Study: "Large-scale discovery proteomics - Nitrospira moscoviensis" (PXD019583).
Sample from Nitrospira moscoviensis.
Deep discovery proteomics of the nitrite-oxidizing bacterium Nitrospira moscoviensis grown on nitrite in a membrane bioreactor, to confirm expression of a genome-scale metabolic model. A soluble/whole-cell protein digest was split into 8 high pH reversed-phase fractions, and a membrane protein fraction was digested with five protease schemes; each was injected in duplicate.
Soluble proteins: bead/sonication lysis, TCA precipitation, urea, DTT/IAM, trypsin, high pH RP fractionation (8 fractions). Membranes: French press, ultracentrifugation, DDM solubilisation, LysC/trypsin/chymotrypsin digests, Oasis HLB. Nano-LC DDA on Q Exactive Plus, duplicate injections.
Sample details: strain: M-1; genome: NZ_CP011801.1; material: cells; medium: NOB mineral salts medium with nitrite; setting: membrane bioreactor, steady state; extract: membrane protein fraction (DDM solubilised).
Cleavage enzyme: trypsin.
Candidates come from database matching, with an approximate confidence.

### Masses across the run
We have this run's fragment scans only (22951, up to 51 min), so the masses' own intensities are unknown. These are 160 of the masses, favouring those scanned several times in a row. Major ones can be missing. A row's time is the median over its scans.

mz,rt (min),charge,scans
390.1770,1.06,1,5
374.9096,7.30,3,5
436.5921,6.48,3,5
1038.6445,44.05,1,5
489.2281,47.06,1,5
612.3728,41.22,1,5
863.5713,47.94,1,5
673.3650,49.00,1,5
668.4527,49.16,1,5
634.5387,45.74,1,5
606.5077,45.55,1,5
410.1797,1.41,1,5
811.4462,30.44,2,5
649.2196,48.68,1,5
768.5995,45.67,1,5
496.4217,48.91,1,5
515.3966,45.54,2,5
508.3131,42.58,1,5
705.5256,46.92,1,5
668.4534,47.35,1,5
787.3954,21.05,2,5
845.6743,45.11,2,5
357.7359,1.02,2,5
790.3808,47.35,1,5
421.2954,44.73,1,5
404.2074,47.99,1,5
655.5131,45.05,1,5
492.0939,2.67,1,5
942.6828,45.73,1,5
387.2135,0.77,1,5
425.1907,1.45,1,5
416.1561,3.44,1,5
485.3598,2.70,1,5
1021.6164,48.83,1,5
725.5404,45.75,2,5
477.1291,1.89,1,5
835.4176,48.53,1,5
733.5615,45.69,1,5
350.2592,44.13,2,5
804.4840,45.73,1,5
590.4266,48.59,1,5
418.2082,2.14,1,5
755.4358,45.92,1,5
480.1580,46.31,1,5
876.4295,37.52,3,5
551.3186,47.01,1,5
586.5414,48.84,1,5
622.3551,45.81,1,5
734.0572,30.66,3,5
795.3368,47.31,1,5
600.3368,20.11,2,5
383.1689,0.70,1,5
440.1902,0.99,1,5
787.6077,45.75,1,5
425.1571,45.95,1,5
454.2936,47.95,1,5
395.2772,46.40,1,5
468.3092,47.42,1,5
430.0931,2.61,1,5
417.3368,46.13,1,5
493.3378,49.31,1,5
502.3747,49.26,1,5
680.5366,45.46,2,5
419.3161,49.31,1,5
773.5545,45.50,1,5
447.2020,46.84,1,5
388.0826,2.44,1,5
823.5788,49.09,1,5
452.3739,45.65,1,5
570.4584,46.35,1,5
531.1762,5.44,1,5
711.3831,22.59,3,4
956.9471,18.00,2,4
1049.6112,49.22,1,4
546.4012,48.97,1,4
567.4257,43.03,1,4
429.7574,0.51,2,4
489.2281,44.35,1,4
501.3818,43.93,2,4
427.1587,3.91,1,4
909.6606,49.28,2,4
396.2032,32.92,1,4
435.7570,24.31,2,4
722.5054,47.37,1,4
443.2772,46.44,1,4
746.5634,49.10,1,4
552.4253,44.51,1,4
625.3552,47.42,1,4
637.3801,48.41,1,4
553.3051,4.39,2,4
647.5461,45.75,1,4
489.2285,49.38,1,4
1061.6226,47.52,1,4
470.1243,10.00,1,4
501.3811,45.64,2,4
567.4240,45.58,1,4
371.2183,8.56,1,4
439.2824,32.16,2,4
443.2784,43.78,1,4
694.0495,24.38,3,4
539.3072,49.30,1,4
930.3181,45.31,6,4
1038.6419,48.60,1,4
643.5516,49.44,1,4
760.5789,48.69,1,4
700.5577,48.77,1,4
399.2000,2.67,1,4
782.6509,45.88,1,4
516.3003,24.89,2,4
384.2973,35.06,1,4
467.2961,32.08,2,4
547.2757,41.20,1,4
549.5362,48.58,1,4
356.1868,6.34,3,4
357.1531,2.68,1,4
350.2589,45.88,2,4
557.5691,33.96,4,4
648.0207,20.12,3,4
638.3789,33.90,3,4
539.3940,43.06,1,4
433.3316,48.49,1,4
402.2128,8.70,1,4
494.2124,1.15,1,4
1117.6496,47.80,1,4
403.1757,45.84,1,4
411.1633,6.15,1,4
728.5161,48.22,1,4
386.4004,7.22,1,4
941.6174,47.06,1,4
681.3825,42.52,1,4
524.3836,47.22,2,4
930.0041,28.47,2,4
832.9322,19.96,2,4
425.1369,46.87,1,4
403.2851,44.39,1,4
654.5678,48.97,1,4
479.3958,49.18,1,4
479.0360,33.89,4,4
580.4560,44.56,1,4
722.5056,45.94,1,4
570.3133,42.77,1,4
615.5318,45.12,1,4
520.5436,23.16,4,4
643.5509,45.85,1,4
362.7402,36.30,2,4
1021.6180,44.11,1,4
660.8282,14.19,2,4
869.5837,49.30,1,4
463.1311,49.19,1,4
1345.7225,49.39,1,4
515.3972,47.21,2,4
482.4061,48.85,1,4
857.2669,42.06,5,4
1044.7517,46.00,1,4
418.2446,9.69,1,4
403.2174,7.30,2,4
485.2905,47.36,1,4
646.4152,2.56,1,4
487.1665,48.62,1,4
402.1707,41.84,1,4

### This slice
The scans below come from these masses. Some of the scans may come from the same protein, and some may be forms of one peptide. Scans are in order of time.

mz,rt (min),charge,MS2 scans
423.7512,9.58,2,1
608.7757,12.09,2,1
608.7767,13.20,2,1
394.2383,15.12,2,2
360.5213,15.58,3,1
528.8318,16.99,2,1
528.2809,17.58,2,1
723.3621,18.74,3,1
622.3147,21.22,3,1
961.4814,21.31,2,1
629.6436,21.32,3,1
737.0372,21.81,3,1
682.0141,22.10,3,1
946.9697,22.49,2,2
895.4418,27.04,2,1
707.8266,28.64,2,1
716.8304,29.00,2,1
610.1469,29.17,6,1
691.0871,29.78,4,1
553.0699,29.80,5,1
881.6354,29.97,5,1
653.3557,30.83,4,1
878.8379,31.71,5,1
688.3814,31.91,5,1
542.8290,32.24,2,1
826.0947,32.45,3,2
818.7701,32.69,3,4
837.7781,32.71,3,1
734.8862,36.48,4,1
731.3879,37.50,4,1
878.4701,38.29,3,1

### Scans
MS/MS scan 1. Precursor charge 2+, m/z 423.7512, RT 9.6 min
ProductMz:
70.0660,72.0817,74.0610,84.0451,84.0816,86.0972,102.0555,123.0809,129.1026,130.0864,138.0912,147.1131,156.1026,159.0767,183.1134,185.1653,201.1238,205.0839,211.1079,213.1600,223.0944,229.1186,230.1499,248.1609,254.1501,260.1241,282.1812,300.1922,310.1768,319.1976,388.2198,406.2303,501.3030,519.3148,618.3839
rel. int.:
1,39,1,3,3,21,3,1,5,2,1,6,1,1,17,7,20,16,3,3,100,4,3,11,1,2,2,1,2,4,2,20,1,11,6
Candidates:
- EVVISATK | high
From: Putative Vitamin B12 transporter BtuB (NITMOv2_1830, A0A0K2GBC1)
Fragment assignments: 72.0817 (imm(V)); 74.0610 (imm(T)); 84.0451 (imm(E-H2O)); 84.0816 (imm(K-NH3)); 86.0972 (imm(L/I)); 102.0555 (a1); 129.1026 (y1-H2O); 130.0864 (y1-NH3); 147.1131 (y1); 159.0767 (internal SA); 185.1653 (internal VI-CO); 201.1238 (a2); 211.1079 (b2-H2O); 213.1600 (internal VI); 229.1186 (b2); 230.1499 (y2-H2O); 248.1609 (y2); 260.1241 (internal SAT); 300.1922 (a3); 310.1768 (b3-H2O); 319.1976 (y3); 388.2198 (y4-H2O); 406.2303 (y4); 501.3030 (y5-H2O); 519.3148 (y5); 618.3839 (y6)

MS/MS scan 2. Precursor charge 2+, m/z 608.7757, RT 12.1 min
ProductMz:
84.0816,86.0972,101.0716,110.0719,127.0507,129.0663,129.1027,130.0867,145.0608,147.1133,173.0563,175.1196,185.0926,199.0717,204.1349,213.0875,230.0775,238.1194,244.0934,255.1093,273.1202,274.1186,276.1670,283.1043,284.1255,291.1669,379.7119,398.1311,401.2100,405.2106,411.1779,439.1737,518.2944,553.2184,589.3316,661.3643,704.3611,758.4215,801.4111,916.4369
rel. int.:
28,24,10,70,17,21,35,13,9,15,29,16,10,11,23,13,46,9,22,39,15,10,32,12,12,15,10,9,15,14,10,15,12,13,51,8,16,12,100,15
Candidates:
- GDGADPDAIETR | high
From: Putative Vitamin B12 transporter BtuB (NITMOv2_1830, A0A0K2GBC1)
Fragment assignments: 86.0972 (imm(L/I)); 101.0716 (internal GA-CO); 129.0663 (internal GA); 145.0608 (a2); 173.0563 (b2); 175.1196 (y1); 185.0926 (internal DP-CO); 213.0875 (internal DP); 230.0775 (b3); 244.0934 (internal DGA); 276.1670 (y2); 283.1043 (b4-H2O); 284.1255 (internal ADP); 398.1311 (b5-H2O); 401.2100 (y7(2+)); 405.2106 (y3); 518.2944 (y4); 589.3316 (y5); 704.3611 (y6); 801.4111 (y7); 916.4369 (y8)

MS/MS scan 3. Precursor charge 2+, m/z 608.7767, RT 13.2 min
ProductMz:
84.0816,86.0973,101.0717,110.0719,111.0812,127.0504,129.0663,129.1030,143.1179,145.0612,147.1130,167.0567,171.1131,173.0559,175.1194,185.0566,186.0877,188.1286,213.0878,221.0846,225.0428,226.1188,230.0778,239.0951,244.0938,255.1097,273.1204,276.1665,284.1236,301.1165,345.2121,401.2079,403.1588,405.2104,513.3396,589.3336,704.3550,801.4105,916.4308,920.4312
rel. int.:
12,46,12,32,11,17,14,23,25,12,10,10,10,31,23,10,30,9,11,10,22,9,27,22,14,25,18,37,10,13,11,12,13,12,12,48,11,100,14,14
Same precursor as scan 2. Recurring here: that scan's y1, y2, y3, y5, y6, y7, y7(2+) and y8.
Candidates:
- GDGADPDAIETR | high
From: Putative Vitamin B12 transporter BtuB (NITMOv2_1830, A0A0K2GBC1)
Fragment assignments: 86.0973 (imm(L/I)); 101.0717 (internal GA-CO); 129.0663 (internal GA); 145.0612 (a2); 173.0559 (b2); 175.1194 (y1); 213.0878 (internal DP); 230.0778 (b3); 244.0938 (internal DGA); 273.1204 (a4); 276.1665 (y2); 284.1236 (internal ADP); 301.1165 (b4); 401.2079 (y7(2+)); 405.2104 (y3); 589.3336 (y5); 704.3550 (y6); 801.4105 (y7); 916.4308 (y8)

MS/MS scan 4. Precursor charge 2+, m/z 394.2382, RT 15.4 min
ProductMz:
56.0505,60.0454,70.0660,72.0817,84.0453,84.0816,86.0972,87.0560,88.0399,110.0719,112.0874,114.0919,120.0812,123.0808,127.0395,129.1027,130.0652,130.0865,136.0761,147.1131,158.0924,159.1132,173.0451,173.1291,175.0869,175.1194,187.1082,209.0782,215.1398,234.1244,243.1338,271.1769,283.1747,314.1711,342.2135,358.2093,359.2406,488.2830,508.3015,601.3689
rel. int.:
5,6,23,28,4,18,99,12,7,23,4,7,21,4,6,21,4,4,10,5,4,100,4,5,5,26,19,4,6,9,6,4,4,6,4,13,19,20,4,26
Candidates:
- SVIEALR | high
From: Putative Vitamin B12 transporter BtuB (NITMOv2_1830, A0A0K2GBC1)
Fragment assignments: 60.0454 (a1); 72.0817 (imm(V)); 84.0453 (imm(E-H2O)); 86.0972 (imm(L/I)); 112.0874 (imm(R-NH3)); 158.0924 (y1-NH3); 159.1132 (a2); 175.1194 (y1); 187.1082 (b2); 215.1398 (internal IE-CO); 243.1338 (internal IE); 271.1769 (y2-NH3); 314.1711 (internal IEA); 342.2135 (y3-NH3); 359.2406 (y3); 488.2830 (y4); 601.3689 (y5)

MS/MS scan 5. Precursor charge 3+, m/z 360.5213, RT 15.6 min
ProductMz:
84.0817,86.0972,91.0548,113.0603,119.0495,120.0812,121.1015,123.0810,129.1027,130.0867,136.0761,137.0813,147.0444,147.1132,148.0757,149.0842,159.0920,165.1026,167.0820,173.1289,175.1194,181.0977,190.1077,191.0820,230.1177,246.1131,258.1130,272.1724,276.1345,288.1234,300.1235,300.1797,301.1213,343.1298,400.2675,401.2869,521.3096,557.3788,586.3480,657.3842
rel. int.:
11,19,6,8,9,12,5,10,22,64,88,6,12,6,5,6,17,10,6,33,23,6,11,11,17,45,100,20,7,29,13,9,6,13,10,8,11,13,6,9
Candidates:
- YQMAWKPR | fairly high
From: Alginate export domain-containing protein (NITMOv2_4425, A0A0K2GIM6)
Fragment assignments: 84.0817 (imm(K-NH3)); 136.0761 (imm(Y)); 137.0813 (imm(Y)+i); 159.0920 (imm(W)); 175.1194 (y1); 272.1724 (y2); 400.2675 (y3); 586.3480 (y4); 657.3842 (y5)

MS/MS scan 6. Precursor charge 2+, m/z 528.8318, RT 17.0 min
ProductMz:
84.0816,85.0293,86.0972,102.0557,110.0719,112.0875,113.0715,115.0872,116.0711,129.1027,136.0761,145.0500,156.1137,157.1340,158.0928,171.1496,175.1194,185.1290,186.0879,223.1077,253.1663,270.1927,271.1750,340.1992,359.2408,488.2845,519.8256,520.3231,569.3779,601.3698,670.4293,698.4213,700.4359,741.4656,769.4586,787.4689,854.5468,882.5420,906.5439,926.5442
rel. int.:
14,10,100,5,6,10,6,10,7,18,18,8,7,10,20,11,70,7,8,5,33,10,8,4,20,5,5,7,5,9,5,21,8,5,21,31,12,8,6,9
Compared with scan 4, the neutral mass is about 269.19 Da heavier. Shared peaks include that scan's y1, y3, y4 and y5.
Candidates:
- IRSVIEALR | high
From: Putative Vitamin B12 transporter BtuB (NITMOv2_1830, A0A0K2GBC1)
Fragment assignments: 86.0972 (imm(L/I)); 102.0557 (imm(E)); 112.0875 (imm(R-NH3)); 157.1340 (internal AL-CO); 158.0928 (y1-NH3); 175.1194 (y1); 185.1290 (internal AL); 253.1663 (b2-NH3); 270.1927 (b2); 271.1750 (y2-NH3); 340.1992 (b3-NH3); 359.2408 (y3); 488.2845 (y4); 519.8256 (prec-H2O(2+)); 520.3231 (prec-NH3(2+)); 569.3779 (b5); 601.3698 (y5); 670.4293 (a6); 698.4213 (b6); 700.4359 (y6); 741.4656 (a7); 769.4586 (b7); 787.4689 (y7); 854.5468 (a8); 882.5420 (b8); 926.5442 (y8-NH3)

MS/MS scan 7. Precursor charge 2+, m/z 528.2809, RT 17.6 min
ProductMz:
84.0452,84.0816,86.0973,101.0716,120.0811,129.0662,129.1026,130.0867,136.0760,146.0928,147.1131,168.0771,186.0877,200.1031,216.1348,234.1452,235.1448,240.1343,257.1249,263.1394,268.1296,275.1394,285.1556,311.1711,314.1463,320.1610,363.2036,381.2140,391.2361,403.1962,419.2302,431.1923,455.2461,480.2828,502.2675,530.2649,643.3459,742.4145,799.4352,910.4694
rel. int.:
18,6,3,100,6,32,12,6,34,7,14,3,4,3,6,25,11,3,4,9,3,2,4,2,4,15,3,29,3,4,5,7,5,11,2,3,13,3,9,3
Candidates:
- GAQGVYVFSK | high
From: Alginate export domain-containing protein (NITMOv2_4425, A0A0K2GIM6)
Fragment assignments: 84.0452 (imm(Q-NH3)); 84.0816 (imm(K-NH3)); 101.0716 (a2); 120.0811 (imm(F)); 129.0662 (b2); 129.1026 (y1-H2O); 130.0867 (y1-NH3); 136.0760 (imm(Y)); 147.1131 (y1); 186.0877 (internal QG); 200.1031 (internal AQ); 216.1348 (y2-H2O); 234.1452 (y2); 235.1448 (internal VY-CO); 257.1249 (b3); 263.1394 (internal VY); 285.1556 (internal QGV); 314.1463 (b4); 320.1610 (internal GVY); 363.2036 (y3-H2O); 381.2140 (y3); 419.2302 (internal GVYV); 455.2461 (y8-H2O(2+)); 480.2828 (y4); 643.3459 (y5); 742.4145 (y6); 799.4352 (y7); 910.4694 (y8-NH3)

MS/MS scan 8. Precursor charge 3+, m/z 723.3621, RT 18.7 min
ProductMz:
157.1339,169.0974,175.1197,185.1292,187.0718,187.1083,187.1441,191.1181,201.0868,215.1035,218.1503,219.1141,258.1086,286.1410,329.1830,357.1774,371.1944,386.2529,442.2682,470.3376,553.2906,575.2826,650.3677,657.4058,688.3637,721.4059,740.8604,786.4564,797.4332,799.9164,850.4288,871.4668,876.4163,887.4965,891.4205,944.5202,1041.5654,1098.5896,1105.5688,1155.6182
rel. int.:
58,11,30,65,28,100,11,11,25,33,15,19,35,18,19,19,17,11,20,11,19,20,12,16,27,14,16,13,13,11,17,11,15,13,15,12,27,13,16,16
Candidates:
- LAEGVFASSSGGPGTEATVKM(ox)R | fairly high
From: Putative Vitamin B12 transporter BtuB (NITMOv2_1830, A0A0K2GBC1)
Fragment assignments: 157.1339 (a2); 175.1197 (y1); 185.1292 (b2); 258.1086 (internal AEG); 286.1410 (internal EGV); 357.1774 (internal AEGV); 371.1944 (b4); 386.2529 (y3-CH4SO); 553.2906 (y10(2+)); 650.3677 (y5); 657.4058 (y6-CH4SO); 688.3637 (b7); 721.4059 (y6); 740.8604 (y15(2+)); 887.4965 (y8-CH4SO); 944.5202 (y9-CH4SO); 1098.5896 (y11-CH4SO); 1105.5688 (y10); 1155.6182 (y12-CH4SO)

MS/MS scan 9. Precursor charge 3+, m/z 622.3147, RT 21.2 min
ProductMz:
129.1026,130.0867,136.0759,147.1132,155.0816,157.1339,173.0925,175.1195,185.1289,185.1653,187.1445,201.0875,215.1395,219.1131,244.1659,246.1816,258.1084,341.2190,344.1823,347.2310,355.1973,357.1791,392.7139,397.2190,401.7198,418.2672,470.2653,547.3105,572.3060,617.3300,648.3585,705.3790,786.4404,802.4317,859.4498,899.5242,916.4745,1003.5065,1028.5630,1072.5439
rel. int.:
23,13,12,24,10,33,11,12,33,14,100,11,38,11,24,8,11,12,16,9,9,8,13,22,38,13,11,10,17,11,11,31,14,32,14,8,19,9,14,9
Against scan 8, the neutral mass is about 303.14 Da lighter. Recurring here: scan 8's b2. Shifted by that mass, divided by the ion's charge: that scan's y5 to 347.2310 (y3 here), y6 to 418.2672 (y4 here), y10 to 802.4317 (y8 here), y10(2+) to 401.7198 (y8(2+) here).
Candidates:
- LAEGVFASSSGGPGTEATVK | high
From: Putative Vitamin B12 transporter BtuB (NITMOv2_1830, A0A0K2GBC1)
Fragment assignments: 129.1026 (y1-H2O); 130.0867 (y1-NH3); 147.1132 (y1); 155.0816 (internal GP); 157.1339 (a2); 173.0925 (internal AT); 185.1289 (b2); 201.0875 (internal AE); 219.1131 (internal FA); 246.1816 (y2); 258.1084 (internal AEG); 347.2310 (y3); 357.1791 (internal AEGV); 392.7139 (y8-H2O(2+)); 401.7198 (y8(2+)); 418.2672 (y4); 470.2653 (b5); 547.3105 (y5); 617.3300 (b6); 648.3585 (y6); 705.3790 (y7); 802.4317 (y8); 859.4498 (y9); 916.4745 (y10); 1003.5065 (y11)

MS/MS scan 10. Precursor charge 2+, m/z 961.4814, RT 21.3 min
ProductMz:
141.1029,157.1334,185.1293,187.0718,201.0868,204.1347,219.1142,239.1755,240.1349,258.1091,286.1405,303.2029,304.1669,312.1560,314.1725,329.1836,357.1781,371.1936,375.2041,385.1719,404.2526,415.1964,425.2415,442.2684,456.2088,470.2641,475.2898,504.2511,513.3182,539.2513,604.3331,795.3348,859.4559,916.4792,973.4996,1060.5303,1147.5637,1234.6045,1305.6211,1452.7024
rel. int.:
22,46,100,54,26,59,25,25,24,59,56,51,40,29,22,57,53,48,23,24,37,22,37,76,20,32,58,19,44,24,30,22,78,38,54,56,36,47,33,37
Candidates: no peptide assigned

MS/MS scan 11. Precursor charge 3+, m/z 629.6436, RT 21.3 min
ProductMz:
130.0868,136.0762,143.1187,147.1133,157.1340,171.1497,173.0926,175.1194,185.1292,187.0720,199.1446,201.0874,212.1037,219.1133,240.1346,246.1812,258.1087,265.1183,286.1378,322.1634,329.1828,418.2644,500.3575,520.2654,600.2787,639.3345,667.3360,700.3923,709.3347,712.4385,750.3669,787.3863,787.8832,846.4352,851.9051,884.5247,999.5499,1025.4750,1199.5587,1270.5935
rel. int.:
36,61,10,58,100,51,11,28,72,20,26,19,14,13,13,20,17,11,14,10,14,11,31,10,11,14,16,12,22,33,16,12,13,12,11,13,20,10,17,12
Candidates:
- LAEGVFASSSGGPGTEATVK with a sodium ion in place of a proton (+21.982 Da) (unlocalised) | low
From: Putative Vitamin B12 transporter BtuB (NITMOv2_1830, A0A0K2GBC1), if the peptide is right
Fragment assignments: 130.0868 (y1-NH3); 147.1133 (y1); 157.1340 (a2); 173.0926 (internal AT); 185.1292 (b2); 187.0720 (internal EG); 201.0874 (internal AE); 212.1037 (internal GGP); 219.1133 (internal FA); 246.1812 (y2); 258.1087 (internal AEG); 418.2644 (y4); 600.2787 (y13(2+)); 709.3347 (y15(2+)); 750.3669 (y16-NH3(2+)); 787.3863 (y17(2+)); 787.8832 (y17(2+)+i); 851.9051 (y18(2+)); 1025.4750 (y11); 1199.5587 (y13); 1270.5935 (y14)

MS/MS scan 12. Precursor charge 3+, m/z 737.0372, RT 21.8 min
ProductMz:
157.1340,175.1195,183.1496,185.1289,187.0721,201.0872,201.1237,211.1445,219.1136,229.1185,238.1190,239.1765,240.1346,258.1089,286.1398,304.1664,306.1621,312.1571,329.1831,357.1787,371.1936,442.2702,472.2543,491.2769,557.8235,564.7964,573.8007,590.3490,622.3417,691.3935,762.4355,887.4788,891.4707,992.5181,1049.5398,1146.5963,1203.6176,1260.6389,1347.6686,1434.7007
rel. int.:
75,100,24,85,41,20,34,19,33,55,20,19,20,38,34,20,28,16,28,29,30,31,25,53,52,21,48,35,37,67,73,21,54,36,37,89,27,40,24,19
Relative to scan 8, this peptide measures about 41.03 Da heavier. Recurring here: scan 8's b2, b4 and y1. Moved by the same mass, divided by the ion's charge: that scan's y5 to 691.3935, y6 to 762.4355, y10 to 1146.5963, y10(2+) to 573.8007.
Candidates:
- LAEGVFASSSGGPGTEATVK(cam)MR | fairly high
From: Putative Vitamin B12 transporter BtuB (NITMOv2_1830, A0A0K2GBC1)
Fragment assignments: 157.1340 (a2); 175.1195 (y1); 185.1289 (b2); 187.0721 (internal EG); 201.0872 (internal AE); 201.1237 (internal TV); 219.1136 (internal FA); 258.1089 (internal AEG); 286.1398 (internal EGV); 304.1664 (internal GVF); 306.1621 (y2); 357.1787 (internal AEGV); 371.1936 (b4); 491.2769 (y3); 564.7964 (y10-H2O(2+)); 573.8007 (y10(2+)); 590.3490 (y4); 691.3935 (y5); 762.4355 (y6); 891.4707 (y7); 992.5181 (y8); 1049.5398 (y9); 1146.5963 (y10); 1203.6176 (y11); 1260.6389 (y12); 1347.6686 (y13); 1434.7007 (y14)

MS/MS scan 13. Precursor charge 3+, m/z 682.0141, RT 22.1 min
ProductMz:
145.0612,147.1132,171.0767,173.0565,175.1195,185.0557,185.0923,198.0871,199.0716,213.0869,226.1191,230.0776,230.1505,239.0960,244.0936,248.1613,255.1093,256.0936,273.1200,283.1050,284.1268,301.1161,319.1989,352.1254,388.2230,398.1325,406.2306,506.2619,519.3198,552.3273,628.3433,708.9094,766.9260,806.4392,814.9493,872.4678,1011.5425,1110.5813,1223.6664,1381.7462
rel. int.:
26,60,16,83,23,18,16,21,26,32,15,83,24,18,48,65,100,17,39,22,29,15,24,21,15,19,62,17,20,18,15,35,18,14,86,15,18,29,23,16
Compared with scan 3, the neutral mass is about 827.48 Da heavier. Shared peaks include scan 3's b2, b3 and b4. Moved by the same mass, divided by the ion's charge: scan 3's y7(2+) to 814.9493 (y15(2+) here).
Candidates:
- GDGADPDAIETREVVISATK | high
From: Putative Vitamin B12 transporter BtuB (NITMOv2_1830, A0A0K2GBC1)
Fragment assignments: 145.0612 (a2); 147.1132 (y1); 173.0565 (b2); 185.0923 (internal DP-CO); 213.0869 (internal DP); 230.0776 (b3); 230.1505 (y2-H2O); 244.0936 (internal DGA); 248.1613 (y2); 273.1200 (a4); 283.1050 (b4-H2O); 284.1268 (internal ADP); 301.1161 (b4); 319.1989 (y3); 388.2230 (y4-H2O); 398.1325 (b5-H2O); 406.2306 (y4); 519.3198 (y5); 552.3273 (y10(2+)); 708.9094 (y13(2+)); 806.4392 (y15-NH3(2+)); 814.9493 (y15(2+)); 872.4678 (y16(2+))

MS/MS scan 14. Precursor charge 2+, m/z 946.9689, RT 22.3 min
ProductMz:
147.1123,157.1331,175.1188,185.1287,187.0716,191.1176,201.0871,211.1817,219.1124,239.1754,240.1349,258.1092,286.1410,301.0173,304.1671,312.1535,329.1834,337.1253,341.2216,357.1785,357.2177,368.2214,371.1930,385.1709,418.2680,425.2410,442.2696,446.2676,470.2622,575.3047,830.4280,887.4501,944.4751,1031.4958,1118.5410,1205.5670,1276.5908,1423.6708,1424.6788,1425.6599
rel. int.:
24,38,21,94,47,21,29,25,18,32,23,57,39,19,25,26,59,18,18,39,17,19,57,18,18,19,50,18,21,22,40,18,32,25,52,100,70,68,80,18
Compared with scan 9, the neutral mass is about 28.00 Da heavier. Shared peaks include scan 9's b2, b5 and y1. Shifted by that mass: scan 9's y5 to 575.3047, y8 to 830.4280, y9 to 887.4501, y10 to 944.4751, y11 to 1031.4958.
Candidates:
- LAEGVFASSSGGPGTEAT(fo)VK | medium
- LAEGVFASSSGGPGT(fo)EATVK | very low
The doubt is over which residue is modified.
From: Putative Vitamin B12 transporter BtuB (NITMOv2_1830, A0A0K2GBC1)
Fragment assignments for the leading candidate: 147.1123 (y1); 157.1331 (a2); 185.1287 (b2); 187.0716 (internal EG); 191.1176 (internal FA-CO); 201.0871 (internal AE); 219.1124 (internal FA); 258.1092 (internal AEG); 286.1410 (internal EGV); 304.1671 (internal GVF); 357.1785 (internal AEGV); 357.2177 (y3-H2O); 371.1930 (b4); 385.1709 (internal PGTE); 442.2696 (a5); 470.2622 (b5); 575.3047 (y5); 830.4280 (y8); 887.4501 (y9); 944.4751 (y10); 1031.4958 (y11); 1118.5410 (y12); 1205.5670 (y13); 1423.6708 (y15); 1424.6788 (y15+i)

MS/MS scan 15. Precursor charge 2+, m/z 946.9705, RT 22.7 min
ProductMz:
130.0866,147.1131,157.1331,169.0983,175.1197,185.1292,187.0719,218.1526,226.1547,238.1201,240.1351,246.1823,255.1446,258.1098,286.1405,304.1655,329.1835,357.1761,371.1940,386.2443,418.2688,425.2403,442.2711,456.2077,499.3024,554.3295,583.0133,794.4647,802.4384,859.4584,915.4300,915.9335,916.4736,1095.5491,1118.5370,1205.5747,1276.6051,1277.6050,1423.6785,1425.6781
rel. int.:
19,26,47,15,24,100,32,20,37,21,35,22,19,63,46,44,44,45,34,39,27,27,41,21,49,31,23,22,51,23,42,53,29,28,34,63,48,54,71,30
Candidates:
- LAEGVFASS(fo)SGGPGTEATVK | low
- LAEGVFASSS(fo)GGPGTEATVK | low
The doubt is over which residue is modified.
From: Putative Vitamin B12 transporter BtuB (NITMOv2_1830, A0A0K2GBC1)
Fragment assignments for the leading candidate: 130.0866 (y1-NH3); 147.1131 (y1); 157.1331 (a2); 185.1292 (b2); 246.1823 (y2); 258.1098 (internal AEG); 286.1405 (internal EGV); 304.1655 (internal GVF); 357.1761 (internal AEGV); 371.1940 (b4); 418.2688 (y4); 456.2077 (internal PGTEA); 802.4384 (y8); 859.4584 (y9); 916.4736 (y10); 1118.5370 (y12); 1205.5747 (y13); 1276.6051 (y14); 1277.6050 (y14+i); 1423.6785 (y15)

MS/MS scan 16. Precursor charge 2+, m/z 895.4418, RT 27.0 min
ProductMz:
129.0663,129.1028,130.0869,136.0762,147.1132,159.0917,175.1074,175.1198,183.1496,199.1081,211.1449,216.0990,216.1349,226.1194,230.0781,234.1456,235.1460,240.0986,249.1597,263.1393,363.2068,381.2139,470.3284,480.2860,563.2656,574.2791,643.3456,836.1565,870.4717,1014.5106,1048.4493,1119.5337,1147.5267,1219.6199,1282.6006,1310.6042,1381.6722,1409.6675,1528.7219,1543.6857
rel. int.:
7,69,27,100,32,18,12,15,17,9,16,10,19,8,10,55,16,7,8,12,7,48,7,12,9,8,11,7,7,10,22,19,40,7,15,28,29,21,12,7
Relative to scan 7, the neutral mass is about 734.32 Da heavier. Shared peaks include that scan's y1, y2, y3, y4 and y5. Shifted by that mass: scan 7's b4 to 1048.4493 (b9 here).
Candidates:
- DNWYRGAQGVYVFSK | high
From: Alginate export domain-containing protein (NITMOv2_4425, A0A0K2GIM6)
Fragment assignments: 129.0663 (internal GA); 129.1028 (y1-H2O); 130.0869 (y1-NH3); 136.0762 (imm(Y)); 147.1132 (y1); 159.0917 (imm(W)); 216.1349 (y2-H2O); 230.0781 (b2); 234.1456 (y2); 235.1460 (internal VY-CO); 263.1393 (internal VY); 363.2068 (y3-H2O); 381.2139 (y3); 480.2860 (y4); 643.3456 (y5); 1048.4493 (b9); 1119.5337 (a10); 1147.5267 (b10); 1282.6006 (a11); 1310.6042 (b11); 1381.6722 (a12); 1409.6675 (b12)

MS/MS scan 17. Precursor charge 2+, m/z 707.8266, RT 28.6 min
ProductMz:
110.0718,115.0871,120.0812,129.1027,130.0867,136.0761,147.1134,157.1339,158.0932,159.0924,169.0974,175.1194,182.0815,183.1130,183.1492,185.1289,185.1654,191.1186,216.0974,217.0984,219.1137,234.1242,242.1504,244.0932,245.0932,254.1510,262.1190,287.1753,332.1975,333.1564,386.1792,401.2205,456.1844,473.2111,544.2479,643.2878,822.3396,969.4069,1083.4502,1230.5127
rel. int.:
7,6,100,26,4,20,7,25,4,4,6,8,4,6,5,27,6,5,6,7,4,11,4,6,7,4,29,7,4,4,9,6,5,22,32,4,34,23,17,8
Candidates:
- LAFNFDYASGD(-h2o)GR | fairly high
From: Alginate export domain-containing protein (NITMOv2_4425, A0A0K2GIM6)
Fragment assignments: 120.0812 (imm(F)); 136.0761 (imm(Y)); 157.1339 (a2); 158.0932 (y1-NH3); 175.1194 (y1); 185.1289 (b2); 191.1186 (internal AF-CO); 216.0974 (internal ASG); 219.1137 (internal AF); 234.1242 (internal FN-CO); 262.1190 (internal FN); 332.1975 (b3); 333.1564 (internal AFN); 386.1792 (y4); 456.1844 (y5-NH3); 473.2111 (y5); 544.2479 (y6); 822.3396 (y8); 969.4069 (y9); 1083.4502 (y10); 1230.5127 (y11)

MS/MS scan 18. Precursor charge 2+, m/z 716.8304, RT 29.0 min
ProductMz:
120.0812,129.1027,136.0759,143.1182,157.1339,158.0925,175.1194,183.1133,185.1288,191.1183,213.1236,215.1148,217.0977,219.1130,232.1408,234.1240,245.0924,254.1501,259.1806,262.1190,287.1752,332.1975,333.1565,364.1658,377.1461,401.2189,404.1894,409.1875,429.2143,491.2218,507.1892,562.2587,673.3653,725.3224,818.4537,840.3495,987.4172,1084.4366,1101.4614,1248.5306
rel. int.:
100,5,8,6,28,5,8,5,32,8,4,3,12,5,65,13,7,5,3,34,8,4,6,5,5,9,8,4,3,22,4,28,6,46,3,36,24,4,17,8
Compared with scan 17, this peptide measures about 18.01 Da heavier. The peaks in common include that scan's b2, b3 and y1. Moved by the same mass: that scan's y4 to 404.1894, y5 to 491.2218, y6 to 562.2587, y8 to 840.3495, y9 to 987.4172.
Candidates:
- LAFNFDYASGDGR | high
From: Alginate export domain-containing protein (NITMOv2_4425, A0A0K2GIM6)
Fragment assignments: 120.0812 (imm(F)); 136.0759 (imm(Y)); 157.1339 (a2); 158.0925 (y1-NH3); 175.1194 (y1); 185.1288 (b2); 191.1183 (internal AF-CO); 215.1148 (y2-NH3); 219.1130 (internal AF); 232.1408 (y2); 234.1240 (internal FN-CO); 262.1190 (internal FN); 332.1975 (b3); 333.1565 (internal AFN); 377.1461 (internal NFD); 404.1894 (y4); 409.1875 (internal FNF); 429.2143 (b4-NH3); 491.2218 (y5); 562.2587 (y6); 725.3224 (y7); 840.3495 (y8); 987.4172 (y9); 1084.4366 (y10-NH3); 1101.4614 (y10); 1248.5306 (y11)

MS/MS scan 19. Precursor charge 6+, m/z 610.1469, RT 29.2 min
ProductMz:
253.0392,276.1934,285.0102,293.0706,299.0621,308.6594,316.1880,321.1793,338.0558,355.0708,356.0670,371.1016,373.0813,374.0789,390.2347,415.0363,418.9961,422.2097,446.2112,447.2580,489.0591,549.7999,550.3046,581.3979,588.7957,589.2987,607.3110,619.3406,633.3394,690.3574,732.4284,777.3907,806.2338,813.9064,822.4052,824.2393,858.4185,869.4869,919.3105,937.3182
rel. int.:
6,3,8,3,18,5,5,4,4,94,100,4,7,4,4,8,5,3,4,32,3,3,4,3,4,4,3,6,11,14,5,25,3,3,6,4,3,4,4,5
Candidates:
- NMLSPAANFQARPTKNDHIEVWYTHLNLASSK at M+2 | low
From: Alginate export domain-containing protein (NITMOv2_4425, A0A0K2GIM6), if the peptide is right
Fragment assignments: 321.1793 (y3); 446.2112 (b4); 619.3406 (y6); 732.4284 (y7); 869.4869 (y8)

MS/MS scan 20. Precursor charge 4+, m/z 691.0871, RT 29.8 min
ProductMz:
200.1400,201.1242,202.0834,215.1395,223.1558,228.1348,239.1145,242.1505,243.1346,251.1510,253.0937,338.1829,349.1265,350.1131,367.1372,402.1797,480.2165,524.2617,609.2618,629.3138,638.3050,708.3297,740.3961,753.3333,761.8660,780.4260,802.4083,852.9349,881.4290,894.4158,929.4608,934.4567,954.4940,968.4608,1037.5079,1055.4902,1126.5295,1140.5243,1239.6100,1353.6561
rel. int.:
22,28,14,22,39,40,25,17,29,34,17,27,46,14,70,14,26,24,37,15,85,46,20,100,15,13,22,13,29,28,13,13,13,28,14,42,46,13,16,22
Candidates:
- NDHIEVWYTHLNLASSKDNWYR | high
From: Alginate export domain-containing protein (NITMOv2_4425, A0A0K2GIM6)
Fragment assignments: 200.1400 (internal LN-CO); 202.0834 (a2); 215.1395 (internal IE-CO); 223.1558 (internal HI-CO); 228.1348 (internal LN); 239.1145 (internal TH); 243.1346 (internal IE); 251.1510 (internal HI); 253.0937 (internal DH); 338.1829 (y2); 349.1265 (b3-H2O); 350.1131 (b3-NH3); 367.1372 (b3); 402.1797 (internal YTH); 480.2165 (b4); 524.2617 (y3); 609.2618 (b5); 638.3050 (y4); 708.3297 (b6); 753.3333 (y5); 761.8660 (b12(2+)); 802.4083 (y13(2+)); 852.9349 (y14(2+)); 881.4290 (y6); 894.4158 (b7); 934.4567 (y15(2+)); 968.4608 (y7); 1055.4902 (y8); 1126.5295 (y9); 1140.5243 (b9-H2O); 1239.6100 (y10); 1353.6561 (y11)

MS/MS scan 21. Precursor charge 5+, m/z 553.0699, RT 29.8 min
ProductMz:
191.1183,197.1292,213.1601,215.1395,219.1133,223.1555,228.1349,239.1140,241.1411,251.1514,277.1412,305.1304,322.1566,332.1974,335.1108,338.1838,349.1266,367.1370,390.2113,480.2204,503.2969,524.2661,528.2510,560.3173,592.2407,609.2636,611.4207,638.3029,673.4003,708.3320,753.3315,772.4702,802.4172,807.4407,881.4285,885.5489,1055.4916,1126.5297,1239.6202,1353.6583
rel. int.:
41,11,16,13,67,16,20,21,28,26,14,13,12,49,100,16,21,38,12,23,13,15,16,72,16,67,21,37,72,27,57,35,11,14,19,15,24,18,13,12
Same neutral mass as scan 20, in a different charge state and at about the same time. The peaks in common include scan 20's y3, y4, y5, y6, y8, y9, y10 and y11.
Candidates:
- NDHIEVWYTHLNLASSKDNWYR | high
From: Alginate export domain-containing protein (NITMOv2_4425, A0A0K2GIM6)
Fragment assignments: 338.1838 (y2); 349.1266 (b3-H2O); 367.1370 (b3); 480.2204 (b4); 524.2661 (y3); 528.2510 (y8(2+)); 592.2407 (b5-NH3); 609.2636 (b5); 638.3029 (y4); 708.3320 (b6); 753.3315 (y5); 881.4285 (y6); 1055.4916 (y8); 1126.5297 (y9); 1239.6202 (y10); 1353.6583 (y11)

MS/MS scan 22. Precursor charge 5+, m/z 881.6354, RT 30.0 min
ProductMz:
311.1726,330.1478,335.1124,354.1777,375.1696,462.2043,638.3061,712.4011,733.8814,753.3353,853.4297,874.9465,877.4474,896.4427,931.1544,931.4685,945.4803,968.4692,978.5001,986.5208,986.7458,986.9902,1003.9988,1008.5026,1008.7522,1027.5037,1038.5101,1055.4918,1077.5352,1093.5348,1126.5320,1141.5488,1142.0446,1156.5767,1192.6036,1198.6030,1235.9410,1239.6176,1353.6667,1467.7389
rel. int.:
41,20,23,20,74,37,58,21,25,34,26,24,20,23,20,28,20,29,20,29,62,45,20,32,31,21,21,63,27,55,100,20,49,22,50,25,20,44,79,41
Relative to scan 20, this peptide measures about 1642.82 Da heavier. Shared peaks include that scan's y4, y5, y7, y8, y9, y10 and y11.
Candidates:
- NM(ox)LSPAANFQARPTKNDHIEVWYTHLNLASSKDNWYR | fairly high
From: Alginate export domain-containing protein (NITMOv2_4425, A0A0K2GIM6)
Fragment assignments: 311.1726 (b3-CH4SO); 354.1777 (internal PAAN); 375.1696 (b3); 462.2043 (b4); 638.3061 (y4); 733.8814 (y12(2+)); 753.3353 (y5); 968.4692 (y7); 1027.5037 (y16(2+)); 1055.4918 (y8); 1093.5348 (b28(3+)); 1126.5320 (y9); 1141.5488 (y18(2+)); 1142.0446 (y18(2+)+i); 1239.6176 (y10); 1353.6667 (y11)

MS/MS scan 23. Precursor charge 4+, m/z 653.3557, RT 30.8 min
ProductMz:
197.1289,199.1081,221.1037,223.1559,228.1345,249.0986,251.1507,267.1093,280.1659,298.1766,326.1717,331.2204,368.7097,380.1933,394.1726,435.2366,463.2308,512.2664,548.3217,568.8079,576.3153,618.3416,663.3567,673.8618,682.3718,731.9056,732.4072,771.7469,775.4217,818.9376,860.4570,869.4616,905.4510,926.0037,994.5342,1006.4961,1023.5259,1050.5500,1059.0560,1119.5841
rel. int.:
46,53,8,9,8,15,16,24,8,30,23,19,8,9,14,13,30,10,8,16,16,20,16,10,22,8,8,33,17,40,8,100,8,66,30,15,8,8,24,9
Candidates:
- TPVPVEHLTSSVQVITGEYIERR | high
From: Putative Vitamin B12 transporter BtuB (NITMOv2_1830, A0A0K2GBC1)
Fragment assignments: 197.1289 (internal PV); 199.1081 (b2); 223.1559 (internal HL-CO); 228.1345 (internal VQ); 249.0986 (internal EH-H2O); 251.1507 (internal HL); 267.1093 (internal EH); 280.1659 (b3-H2O); 298.1766 (b3); 326.1717 (internal PVE); 331.2204 (y2); 368.7097 (y5(2+)); 380.1933 (internal EHL); 463.2308 (internal PVEH); 512.2664 (y8(2+)); 568.8079 (y9(2+)); 576.3153 (internal PVEHL); 618.3416 (y10(2+)); 663.3567 (y17(3+)); 673.8618 (y11-NH3(2+)); 682.3718 (y11(2+)); 731.9056 (y12(2+)); 732.4072 (y12(2+)+i); 771.7469 (y20(3+)); 775.4217 (y13(2+)); 818.9376 (y14(2+)); 860.4570 (y15-H2O(2+)); 869.4616 (y15(2+)); 905.4510 (y7-NH3); 926.0037 (y16(2+)); 994.5342 (y17(2+)); 1006.4961 (y8-NH3); 1023.5259 (y8); 1050.5500 (y18-NH3(2+)); 1059.0560 (y18(2+)); 1119.5841 (y9-NH3)

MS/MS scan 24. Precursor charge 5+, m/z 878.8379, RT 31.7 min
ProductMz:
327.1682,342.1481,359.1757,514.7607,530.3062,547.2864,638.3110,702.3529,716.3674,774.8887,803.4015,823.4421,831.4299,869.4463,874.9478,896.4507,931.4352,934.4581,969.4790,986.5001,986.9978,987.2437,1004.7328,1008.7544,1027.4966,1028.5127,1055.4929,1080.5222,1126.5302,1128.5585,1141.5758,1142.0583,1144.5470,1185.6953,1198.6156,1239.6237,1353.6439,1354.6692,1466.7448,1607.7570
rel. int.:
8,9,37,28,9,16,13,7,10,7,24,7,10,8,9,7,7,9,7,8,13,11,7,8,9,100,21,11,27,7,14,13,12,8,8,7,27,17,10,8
Candidates:
- NMLSPAANFQARPTKNDHIEVWYTHLNLASSKDNWYR at M+2 | medium
- NMLSPAANFQARPTKN(deam)DHIEVWYTHLNLASSKDNWYR at M+1 | very low
- NMLSPAAN(deam)FQARPTKNDHIEVWYTHLNLASSKDNWYR at M+1 | very low
The extra dalton could be deamidation or an isotope peak.
From: Alginate export domain-containing protein (NITMOv2_4425, A0A0K2GIM6)
Fragment assignments for the leading candidate: 327.1682 (internal SPAA); 342.1481 (b3-NH3); 359.1757 (b3); 638.3110 (y4); 934.4581 (y15(2+)); 1027.4966 (y16(2+)); 1055.4929 (y8); 1126.5302 (y9); 1141.5758 (y18(2+)); 1239.6237 (y10); 1353.6439 (y11); 1466.7448 (y12)

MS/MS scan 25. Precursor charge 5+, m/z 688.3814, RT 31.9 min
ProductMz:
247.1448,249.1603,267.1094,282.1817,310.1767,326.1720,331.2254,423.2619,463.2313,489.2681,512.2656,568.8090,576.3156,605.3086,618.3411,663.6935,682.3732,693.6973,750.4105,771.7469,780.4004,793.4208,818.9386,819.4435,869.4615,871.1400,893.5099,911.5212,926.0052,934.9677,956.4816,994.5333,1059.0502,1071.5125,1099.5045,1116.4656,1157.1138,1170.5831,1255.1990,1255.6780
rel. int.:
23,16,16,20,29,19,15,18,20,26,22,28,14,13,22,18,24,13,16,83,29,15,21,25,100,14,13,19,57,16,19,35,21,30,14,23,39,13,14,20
Against scan 23, the neutral mass is about 827.48 Da heavier. Recurring here: that scan's y10(2+), y11(2+), y14(2+), y15(2+), y16(2+), y17(2+), y18(2+) and y20(3+).
Candidates:
- EVVISATKTPVPVEHLTSSVQVITGEYIERR | fairly high
From: Putative Vitamin B12 transporter BtuB (NITMOv2_1830, A0A0K2GBC1)
Fragment assignments: 267.1094 (internal EH); 310.1767 (b3-H2O); 326.1720 (internal PVE); 331.2254 (y2); 423.2619 (b4-H2O); 463.2313 (internal PVEH); 512.2656 (y8(2+)); 568.8090 (y9(2+)); 576.3156 (internal PVEHL); 618.3411 (y10(2+)); 682.3732 (y11(2+)); 771.7469 (y20(3+)); 818.9386 (y14(2+)); 819.4435 (y14(2+)+i); 869.4615 (y15(2+)); 911.5212 (b9-H2O); 926.0052 (y16(2+)); 994.5333 (y17(2+)); 1059.0502 (y18(2+)); 1157.1138 (y20(2+))
Probably co-isolated: HKLEDMVKDSEEHVDYFETQLR/4 at m/z 687.83, with 793.4208 (y6); 956.4816 (y7); 1071.5125 (y8); 1170.5831 (y9)

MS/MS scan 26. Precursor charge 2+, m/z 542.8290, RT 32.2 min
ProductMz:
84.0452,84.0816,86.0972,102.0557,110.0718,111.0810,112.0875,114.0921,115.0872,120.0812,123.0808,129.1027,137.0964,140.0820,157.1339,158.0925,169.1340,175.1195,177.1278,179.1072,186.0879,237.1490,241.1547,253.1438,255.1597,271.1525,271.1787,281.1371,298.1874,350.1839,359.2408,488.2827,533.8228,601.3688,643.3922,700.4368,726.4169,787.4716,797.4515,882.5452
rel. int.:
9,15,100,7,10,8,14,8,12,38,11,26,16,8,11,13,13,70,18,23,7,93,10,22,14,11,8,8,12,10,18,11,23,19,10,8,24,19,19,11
Relative to scan 6, this peptide measures about 27.99 Da heavier. Shared peaks include that scan's y1, y3, y4, y5, y6 and y7. Moved by the same mass: scan 6's b2 to 298.1874, b6 to 726.4169, b7 to 797.4515.
Candidates:
- (fo)-IRSVIEALR | medium
From: Putative Vitamin B12 transporter BtuB (NITMOv2_1830, A0A0K2GBC1), if the peptide is right
Fragment assignments: 84.0452 (imm(E-H2O)); 86.0972 (imm(L/I)); 102.0557 (imm(E)); 112.0875 (imm(R-NH3)); 114.0921 (a1); 158.0925 (y1-NH3); 175.1195 (y1); 271.1787 (y2-NH3); 298.1874 (b2); 359.2408 (y3); 488.2827 (y4); 533.8228 (prec-H2O(2+)); 601.3688 (y5); 700.4368 (y6); 726.4169 (b6); 787.4716 (y7); 797.4515 (b7)

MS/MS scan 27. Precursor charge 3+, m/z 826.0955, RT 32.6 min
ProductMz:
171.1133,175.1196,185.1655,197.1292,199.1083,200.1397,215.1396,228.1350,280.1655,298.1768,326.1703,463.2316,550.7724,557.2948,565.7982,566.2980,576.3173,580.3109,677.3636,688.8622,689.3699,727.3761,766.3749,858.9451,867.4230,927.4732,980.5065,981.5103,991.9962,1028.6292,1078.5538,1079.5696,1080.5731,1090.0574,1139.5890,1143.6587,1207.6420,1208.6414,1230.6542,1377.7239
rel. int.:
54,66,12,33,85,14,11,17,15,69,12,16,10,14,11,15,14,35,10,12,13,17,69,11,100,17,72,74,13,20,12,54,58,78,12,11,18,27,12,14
Candidates: unidentified

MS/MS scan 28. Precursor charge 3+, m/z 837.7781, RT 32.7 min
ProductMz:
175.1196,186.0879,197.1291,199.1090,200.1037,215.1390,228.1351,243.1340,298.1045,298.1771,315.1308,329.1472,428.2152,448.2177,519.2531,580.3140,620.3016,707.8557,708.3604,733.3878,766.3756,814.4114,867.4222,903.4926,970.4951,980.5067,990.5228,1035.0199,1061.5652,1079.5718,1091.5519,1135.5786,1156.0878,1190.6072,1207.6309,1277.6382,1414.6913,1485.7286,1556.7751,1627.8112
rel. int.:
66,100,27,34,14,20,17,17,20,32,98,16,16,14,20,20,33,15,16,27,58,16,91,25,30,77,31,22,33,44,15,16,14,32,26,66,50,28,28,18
Candidates:
- TPVPVEH(cam)LTSSVQVITGEYIER | very low
- TPVPVE(cam)HLTSSVQVITGEYIER | very low
The doubt is over which residue is modified.
From: Putative Vitamin B12 transporter BtuB (NITMOv2_1830, A0A0K2GBC1), if the peptide is right
Fragment assignments for the leading candidate: 175.1196 (y1); 199.1090 (b2); 298.1771 (b3); 580.3140 (y4); 708.3604 (b13-NH3(2+)); 766.3756 (y6); 867.4222 (y7); 980.5067 (y8); 1061.5652 (y9-H2O); 1079.5718 (y9); 1190.6072 (y10-NH3); 1207.6309 (y10)

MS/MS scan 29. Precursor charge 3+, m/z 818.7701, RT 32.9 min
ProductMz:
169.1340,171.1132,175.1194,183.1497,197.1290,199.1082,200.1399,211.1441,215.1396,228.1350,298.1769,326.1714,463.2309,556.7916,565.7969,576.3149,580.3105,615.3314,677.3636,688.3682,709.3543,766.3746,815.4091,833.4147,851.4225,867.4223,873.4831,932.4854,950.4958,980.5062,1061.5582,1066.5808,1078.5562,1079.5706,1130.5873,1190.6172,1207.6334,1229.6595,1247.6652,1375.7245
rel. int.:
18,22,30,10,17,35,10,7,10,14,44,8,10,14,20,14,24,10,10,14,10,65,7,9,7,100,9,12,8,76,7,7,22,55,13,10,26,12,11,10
Relative to scan 23, this peptide measures about 156.11 Da lighter. Recurring here: scan 23's b2 and b3. Shifted by that mass: that scan's y2 to 175.1194 (y1 here), y8 to 867.4223 (y7 here).
Candidates:
- TPVPVEHLTSSVQVITGEYIER | high
From: Putative Vitamin B12 transporter BtuB (NITMOv2_1830, A0A0K2GBC1)
Fragment assignments: 169.1340 (internal PV-CO); 171.1132 (a2); 175.1194 (y1); 197.1290 (internal PV); 199.1082 (b2); 200.1399 (internal VQ-CO); 215.1396 (internal LT); 228.1350 (internal VQ); 298.1769 (b3); 326.1714 (internal PVE); 463.2309 (internal PVEH); 565.7969 (b11-H2O(2+)); 576.3149 (internal PVEHL); 580.3105 (y4); 615.3314 (b12-H2O(2+)); 677.3636 (internal PVEHLT); 688.3682 (b13(2+)); 709.3543 (y5); 766.3746 (y6); 867.4223 (y7); 873.4831 (b8); 980.5062 (y8); 1061.5582 (b10); 1079.5706 (y9); 1130.5873 (b11-H2O); 1190.6172 (y10-NH3); 1207.6334 (y10); 1229.6595 (b12-H2O); 1247.6652 (b12); 1375.7245 (b13)

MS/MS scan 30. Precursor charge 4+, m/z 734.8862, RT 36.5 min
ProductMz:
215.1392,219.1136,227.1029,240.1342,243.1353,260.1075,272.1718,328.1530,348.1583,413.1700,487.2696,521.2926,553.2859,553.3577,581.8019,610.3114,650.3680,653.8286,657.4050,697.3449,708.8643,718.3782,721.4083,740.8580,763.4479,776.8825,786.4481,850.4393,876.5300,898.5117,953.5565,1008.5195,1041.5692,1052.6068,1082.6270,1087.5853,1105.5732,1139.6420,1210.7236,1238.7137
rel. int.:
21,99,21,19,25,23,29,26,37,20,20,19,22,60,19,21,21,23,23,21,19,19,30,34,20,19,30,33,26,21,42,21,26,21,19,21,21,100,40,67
Compared with scan 8, this peptide measures about 768.45 Da heavier. The peaks in common include that scan's y5, y6, y10, y10(2+) and y15(2+). Shifted by that mass: that scan's b4 to 1139.6420 (b11 here).
Candidates:
- SVIEALRLAEGVFASSSGGPGTEATVKM(ox)R | fairly high
From: Putative Vitamin B12 transporter BtuB (NITMOv2_1830, A0A0K2GBC1)
Fragment assignments: 521.2926 (y10-CH4SO(2+)); 553.2859 (y10(2+)); 581.8019 (y11(2+)); 610.3114 (y12(2+)); 650.3680 (y5); 653.8286 (y13(2+)); 657.4050 (y6-CH4SO); 697.3449 (y14(2+)); 708.8643 (y15-CH4SO(2+)); 721.4083 (y6); 740.8580 (y15(2+)); 786.4481 (y7-CH4SO); 1008.5195 (y9); 1041.5692 (y10-CH4SO); 1082.6270 (b10); 1105.5732 (y10); 1139.6420 (b11); 1210.7236 (a12); 1238.7137 (b12)

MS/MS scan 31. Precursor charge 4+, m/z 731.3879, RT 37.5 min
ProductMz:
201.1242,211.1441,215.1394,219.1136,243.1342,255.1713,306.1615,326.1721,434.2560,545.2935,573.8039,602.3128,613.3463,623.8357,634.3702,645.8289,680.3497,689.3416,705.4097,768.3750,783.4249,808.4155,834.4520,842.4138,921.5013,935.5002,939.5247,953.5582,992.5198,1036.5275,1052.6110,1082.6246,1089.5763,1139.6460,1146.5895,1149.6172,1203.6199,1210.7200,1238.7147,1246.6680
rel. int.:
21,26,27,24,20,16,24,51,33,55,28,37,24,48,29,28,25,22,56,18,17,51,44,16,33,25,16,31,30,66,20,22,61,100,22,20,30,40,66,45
Candidates:
- SVIEALRLAEGVFASSSGGPGTEATVKMR at M+2 | high
From: Putative Vitamin B12 transporter BtuB (NITMOv2_1830, A0A0K2GBC1)
Fragment assignments: 201.1242 (internal TV); 215.1394 (internal IE-CO); 219.1136 (internal FA); 243.1342 (internal IE); 306.1615 (y2); 434.2560 (y3); 545.2935 (y10(2+)); 573.8039 (y11(2+)); 602.3128 (y12(2+)); 634.3702 (y5); 645.8289 (y13(2+)); 689.3416 (y14(2+)); 705.4097 (y6); 768.3750 (y16(2+)); 834.4520 (y7); 935.5002 (y8); 992.5198 (y9); 1082.6246 (b10); 1089.5763 (y10); 1139.6460 (b11); 1146.5895 (y11); 1203.6199 (y12); 1210.7200 (a12); 1238.7147 (b12)

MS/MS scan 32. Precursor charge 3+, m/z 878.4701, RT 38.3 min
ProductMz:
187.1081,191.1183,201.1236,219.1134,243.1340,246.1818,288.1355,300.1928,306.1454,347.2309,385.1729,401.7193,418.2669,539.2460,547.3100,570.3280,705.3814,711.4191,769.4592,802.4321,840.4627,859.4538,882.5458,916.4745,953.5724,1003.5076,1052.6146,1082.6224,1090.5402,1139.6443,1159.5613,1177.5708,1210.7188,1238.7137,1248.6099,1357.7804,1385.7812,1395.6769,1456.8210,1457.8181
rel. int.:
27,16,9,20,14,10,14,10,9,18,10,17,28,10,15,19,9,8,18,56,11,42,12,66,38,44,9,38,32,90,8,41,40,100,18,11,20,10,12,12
Relative to scan 9, this peptide measures about 768.47 Da heavier. Shared peaks include scan 9's y4, y5, y7, y8, y8(2+), y9, y10 and y11. Shifted by that mass: that scan's b5 to 1238.7137 (b12 here), b6 to 1385.7812 (b13 here).
Candidates:
- SVIEALRLAEGVFASSSGGPGTEATVK | high
From: Putative Vitamin B12 transporter BtuB (NITMOv2_1830, A0A0K2GBC1)
Fragment assignments: 187.1081 (b2); 191.1183 (internal FA-CO); 201.1236 (y4-NH3(2+)); 219.1134 (internal FA); 243.1340 (internal IE); 246.1818 (y2); 288.1355 (internal FAS-H2O); 300.1928 (b3); 306.1454 (internal FAS); 347.2309 (y3); 385.1729 (internal PGTE); 401.7193 (y8(2+)); 418.2669 (y4); 547.3100 (y5); 570.3280 (b11(2+)); 705.3814 (y7); 769.4592 (b7); 802.4321 (y8); 859.4538 (y9); 882.5458 (b8); 916.4745 (y10); 953.5724 (b9); 1003.5076 (y11); 1082.6224 (b10); 1090.5402 (y12); 1139.6443 (b11); 1159.5613 (y13-H2O); 1177.5708 (y13); 1210.7188 (a12); 1238.7137 (b12); 1248.6099 (y14); 1357.7804 (a13); 1385.7812 (b13); 1395.6769 (y15); 1456.8210 (b14); 1457.8181 (b14+i)

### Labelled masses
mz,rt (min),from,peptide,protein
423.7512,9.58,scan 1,EVVISATK,Putative Vitamin B12 transporter BtuB (A0A0K2GBC1)
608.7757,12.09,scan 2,GDGADPDAIETR,Putative Vitamin B12 transporter BtuB (A0A0K2GBC1)
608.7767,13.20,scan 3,GDGADPDAIETR,Putative Vitamin B12 transporter BtuB (A0A0K2GBC1)
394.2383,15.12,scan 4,SVIEALR,Putative Vitamin B12 transporter BtuB (A0A0K2GBC1)
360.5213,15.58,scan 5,YQMAWKPR,Alginate export domain-containing protein (A0A0K2GIM6)
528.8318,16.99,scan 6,IRSVIEALR,Putative Vitamin B12 transporter BtuB (A0A0K2GBC1)
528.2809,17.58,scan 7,GAQGVYVFSK,Alginate export domain-containing protein (A0A0K2GIM6)
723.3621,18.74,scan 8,LAEGVFASSSGGPGTEATVKM(ox)R,Putative Vitamin B12 transporter BtuB (A0A0K2GBC1)
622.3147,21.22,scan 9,LAEGVFASSSGGPGTEATVK,Putative Vitamin B12 transporter BtuB (A0A0K2GBC1)
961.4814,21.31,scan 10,unlabelled,-
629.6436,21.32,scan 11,"LAEGVFASSSGGPGTEATVK and a sodium ion in place of a proton (+21.982 Da), position not fixed by the fragments (only a guess)","Putative Vitamin B12 transporter BtuB (A0A0K2GBC1), if the peptide is right"
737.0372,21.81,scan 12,LAEGVFASSSGGPGTEATVK(cam)MR,Putative Vitamin B12 transporter BtuB (A0A0K2GBC1)
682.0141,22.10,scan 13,GDGADPDAIETREVVISATK,Putative Vitamin B12 transporter BtuB (A0A0K2GBC1)
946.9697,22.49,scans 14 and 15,LAEGVFASSSGGPGTEAT(fo)VK (site uncertain),Putative Vitamin B12 transporter BtuB (A0A0K2GBC1)
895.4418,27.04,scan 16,DNWYRGAQGVYVFSK,Alginate export domain-containing protein (A0A0K2GIM6)
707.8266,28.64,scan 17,LAFNFDYASGD(-h2o)GR,Alginate export domain-containing protein (A0A0K2GIM6)
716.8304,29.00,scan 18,LAFNFDYASGDGR,Alginate export domain-containing protein (A0A0K2GIM6)
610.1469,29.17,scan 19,NMLSPAANFQARPTKNDHIEVWYTHLNLASSK at M+2 (uncertain),"Alginate export domain-containing protein (A0A0K2GIM6), if the peptide is right"
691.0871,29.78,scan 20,NDHIEVWYTHLNLASSKDNWYR,Alginate export domain-containing protein (A0A0K2GIM6)
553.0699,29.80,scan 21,NDHIEVWYTHLNLASSKDNWYR,Alginate export domain-containing protein (A0A0K2GIM6)
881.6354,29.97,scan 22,NM(ox)LSPAANFQARPTKNDHIEVWYTHLNLASSKDNWYR,Alginate export domain-containing protein (A0A0K2GIM6)
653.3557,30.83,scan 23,TPVPVEHLTSSVQVITGEYIERR,Putative Vitamin B12 transporter BtuB (A0A0K2GBC1)
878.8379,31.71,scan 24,NMLSPAANFQARPTKNDHIEVWYTHLNLASSKDNWYR at M+2 (uncertain),Alginate export domain-containing protein (A0A0K2GIM6)
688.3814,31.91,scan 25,EVVISATKTPVPVEHLTSSVQVITGEYIERR,Putative Vitamin B12 transporter BtuB (A0A0K2GBC1)
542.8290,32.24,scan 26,(fo)-IRSVIEALR (uncertain),"Putative Vitamin B12 transporter BtuB (A0A0K2GBC1), if the peptide is right"
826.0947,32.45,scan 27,unlabelled,-
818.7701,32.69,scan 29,TPVPVEHLTSSVQVITGEYIER,Putative Vitamin B12 transporter BtuB (A0A0K2GBC1)
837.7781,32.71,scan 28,TPVPVEH(cam)LTSSVQVITGEYIER (only a guess),"Putative Vitamin B12 transporter BtuB (A0A0K2GBC1), if the peptide is right"
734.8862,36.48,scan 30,SVIEALRLAEGVFASSSGGPGTEATVKM(ox)R,Putative Vitamin B12 transporter BtuB (A0A0K2GBC1)
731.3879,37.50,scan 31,SVIEALRLAEGVFASSSGGPGTEATVKMR at M+2,Putative Vitamin B12 transporter BtuB (A0A0K2GBC1)
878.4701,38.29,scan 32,SVIEALRLAEGVFASSSGGPGTEATVK,Putative Vitamin B12 transporter BtuB (A0A0K2GBC1)

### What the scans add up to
- Scans 1, 2, 3, 4, 6, 8, 9, 12, 13, 14, 15, 23, 25, 29, 30, 31 and 32: 12 peptides of Putative Vitamin B12 transporter BtuB (NITMOv2_1830, A0A0K2GBC1). These scans cover residues 31-73 and 75-105 of its 674 residues. Scans 11, 26 and 28 may belong here too.
- Scans 5, 7, 16, 17, 18, 20, 21, 22 and 24: 6 peptides of Alginate export domain-containing protein (NITMOv2_4425, A0A0K2GIM6). These scans cover residues 402-422 and 461-507 of its 568 residues. Scan 19 may belong here too.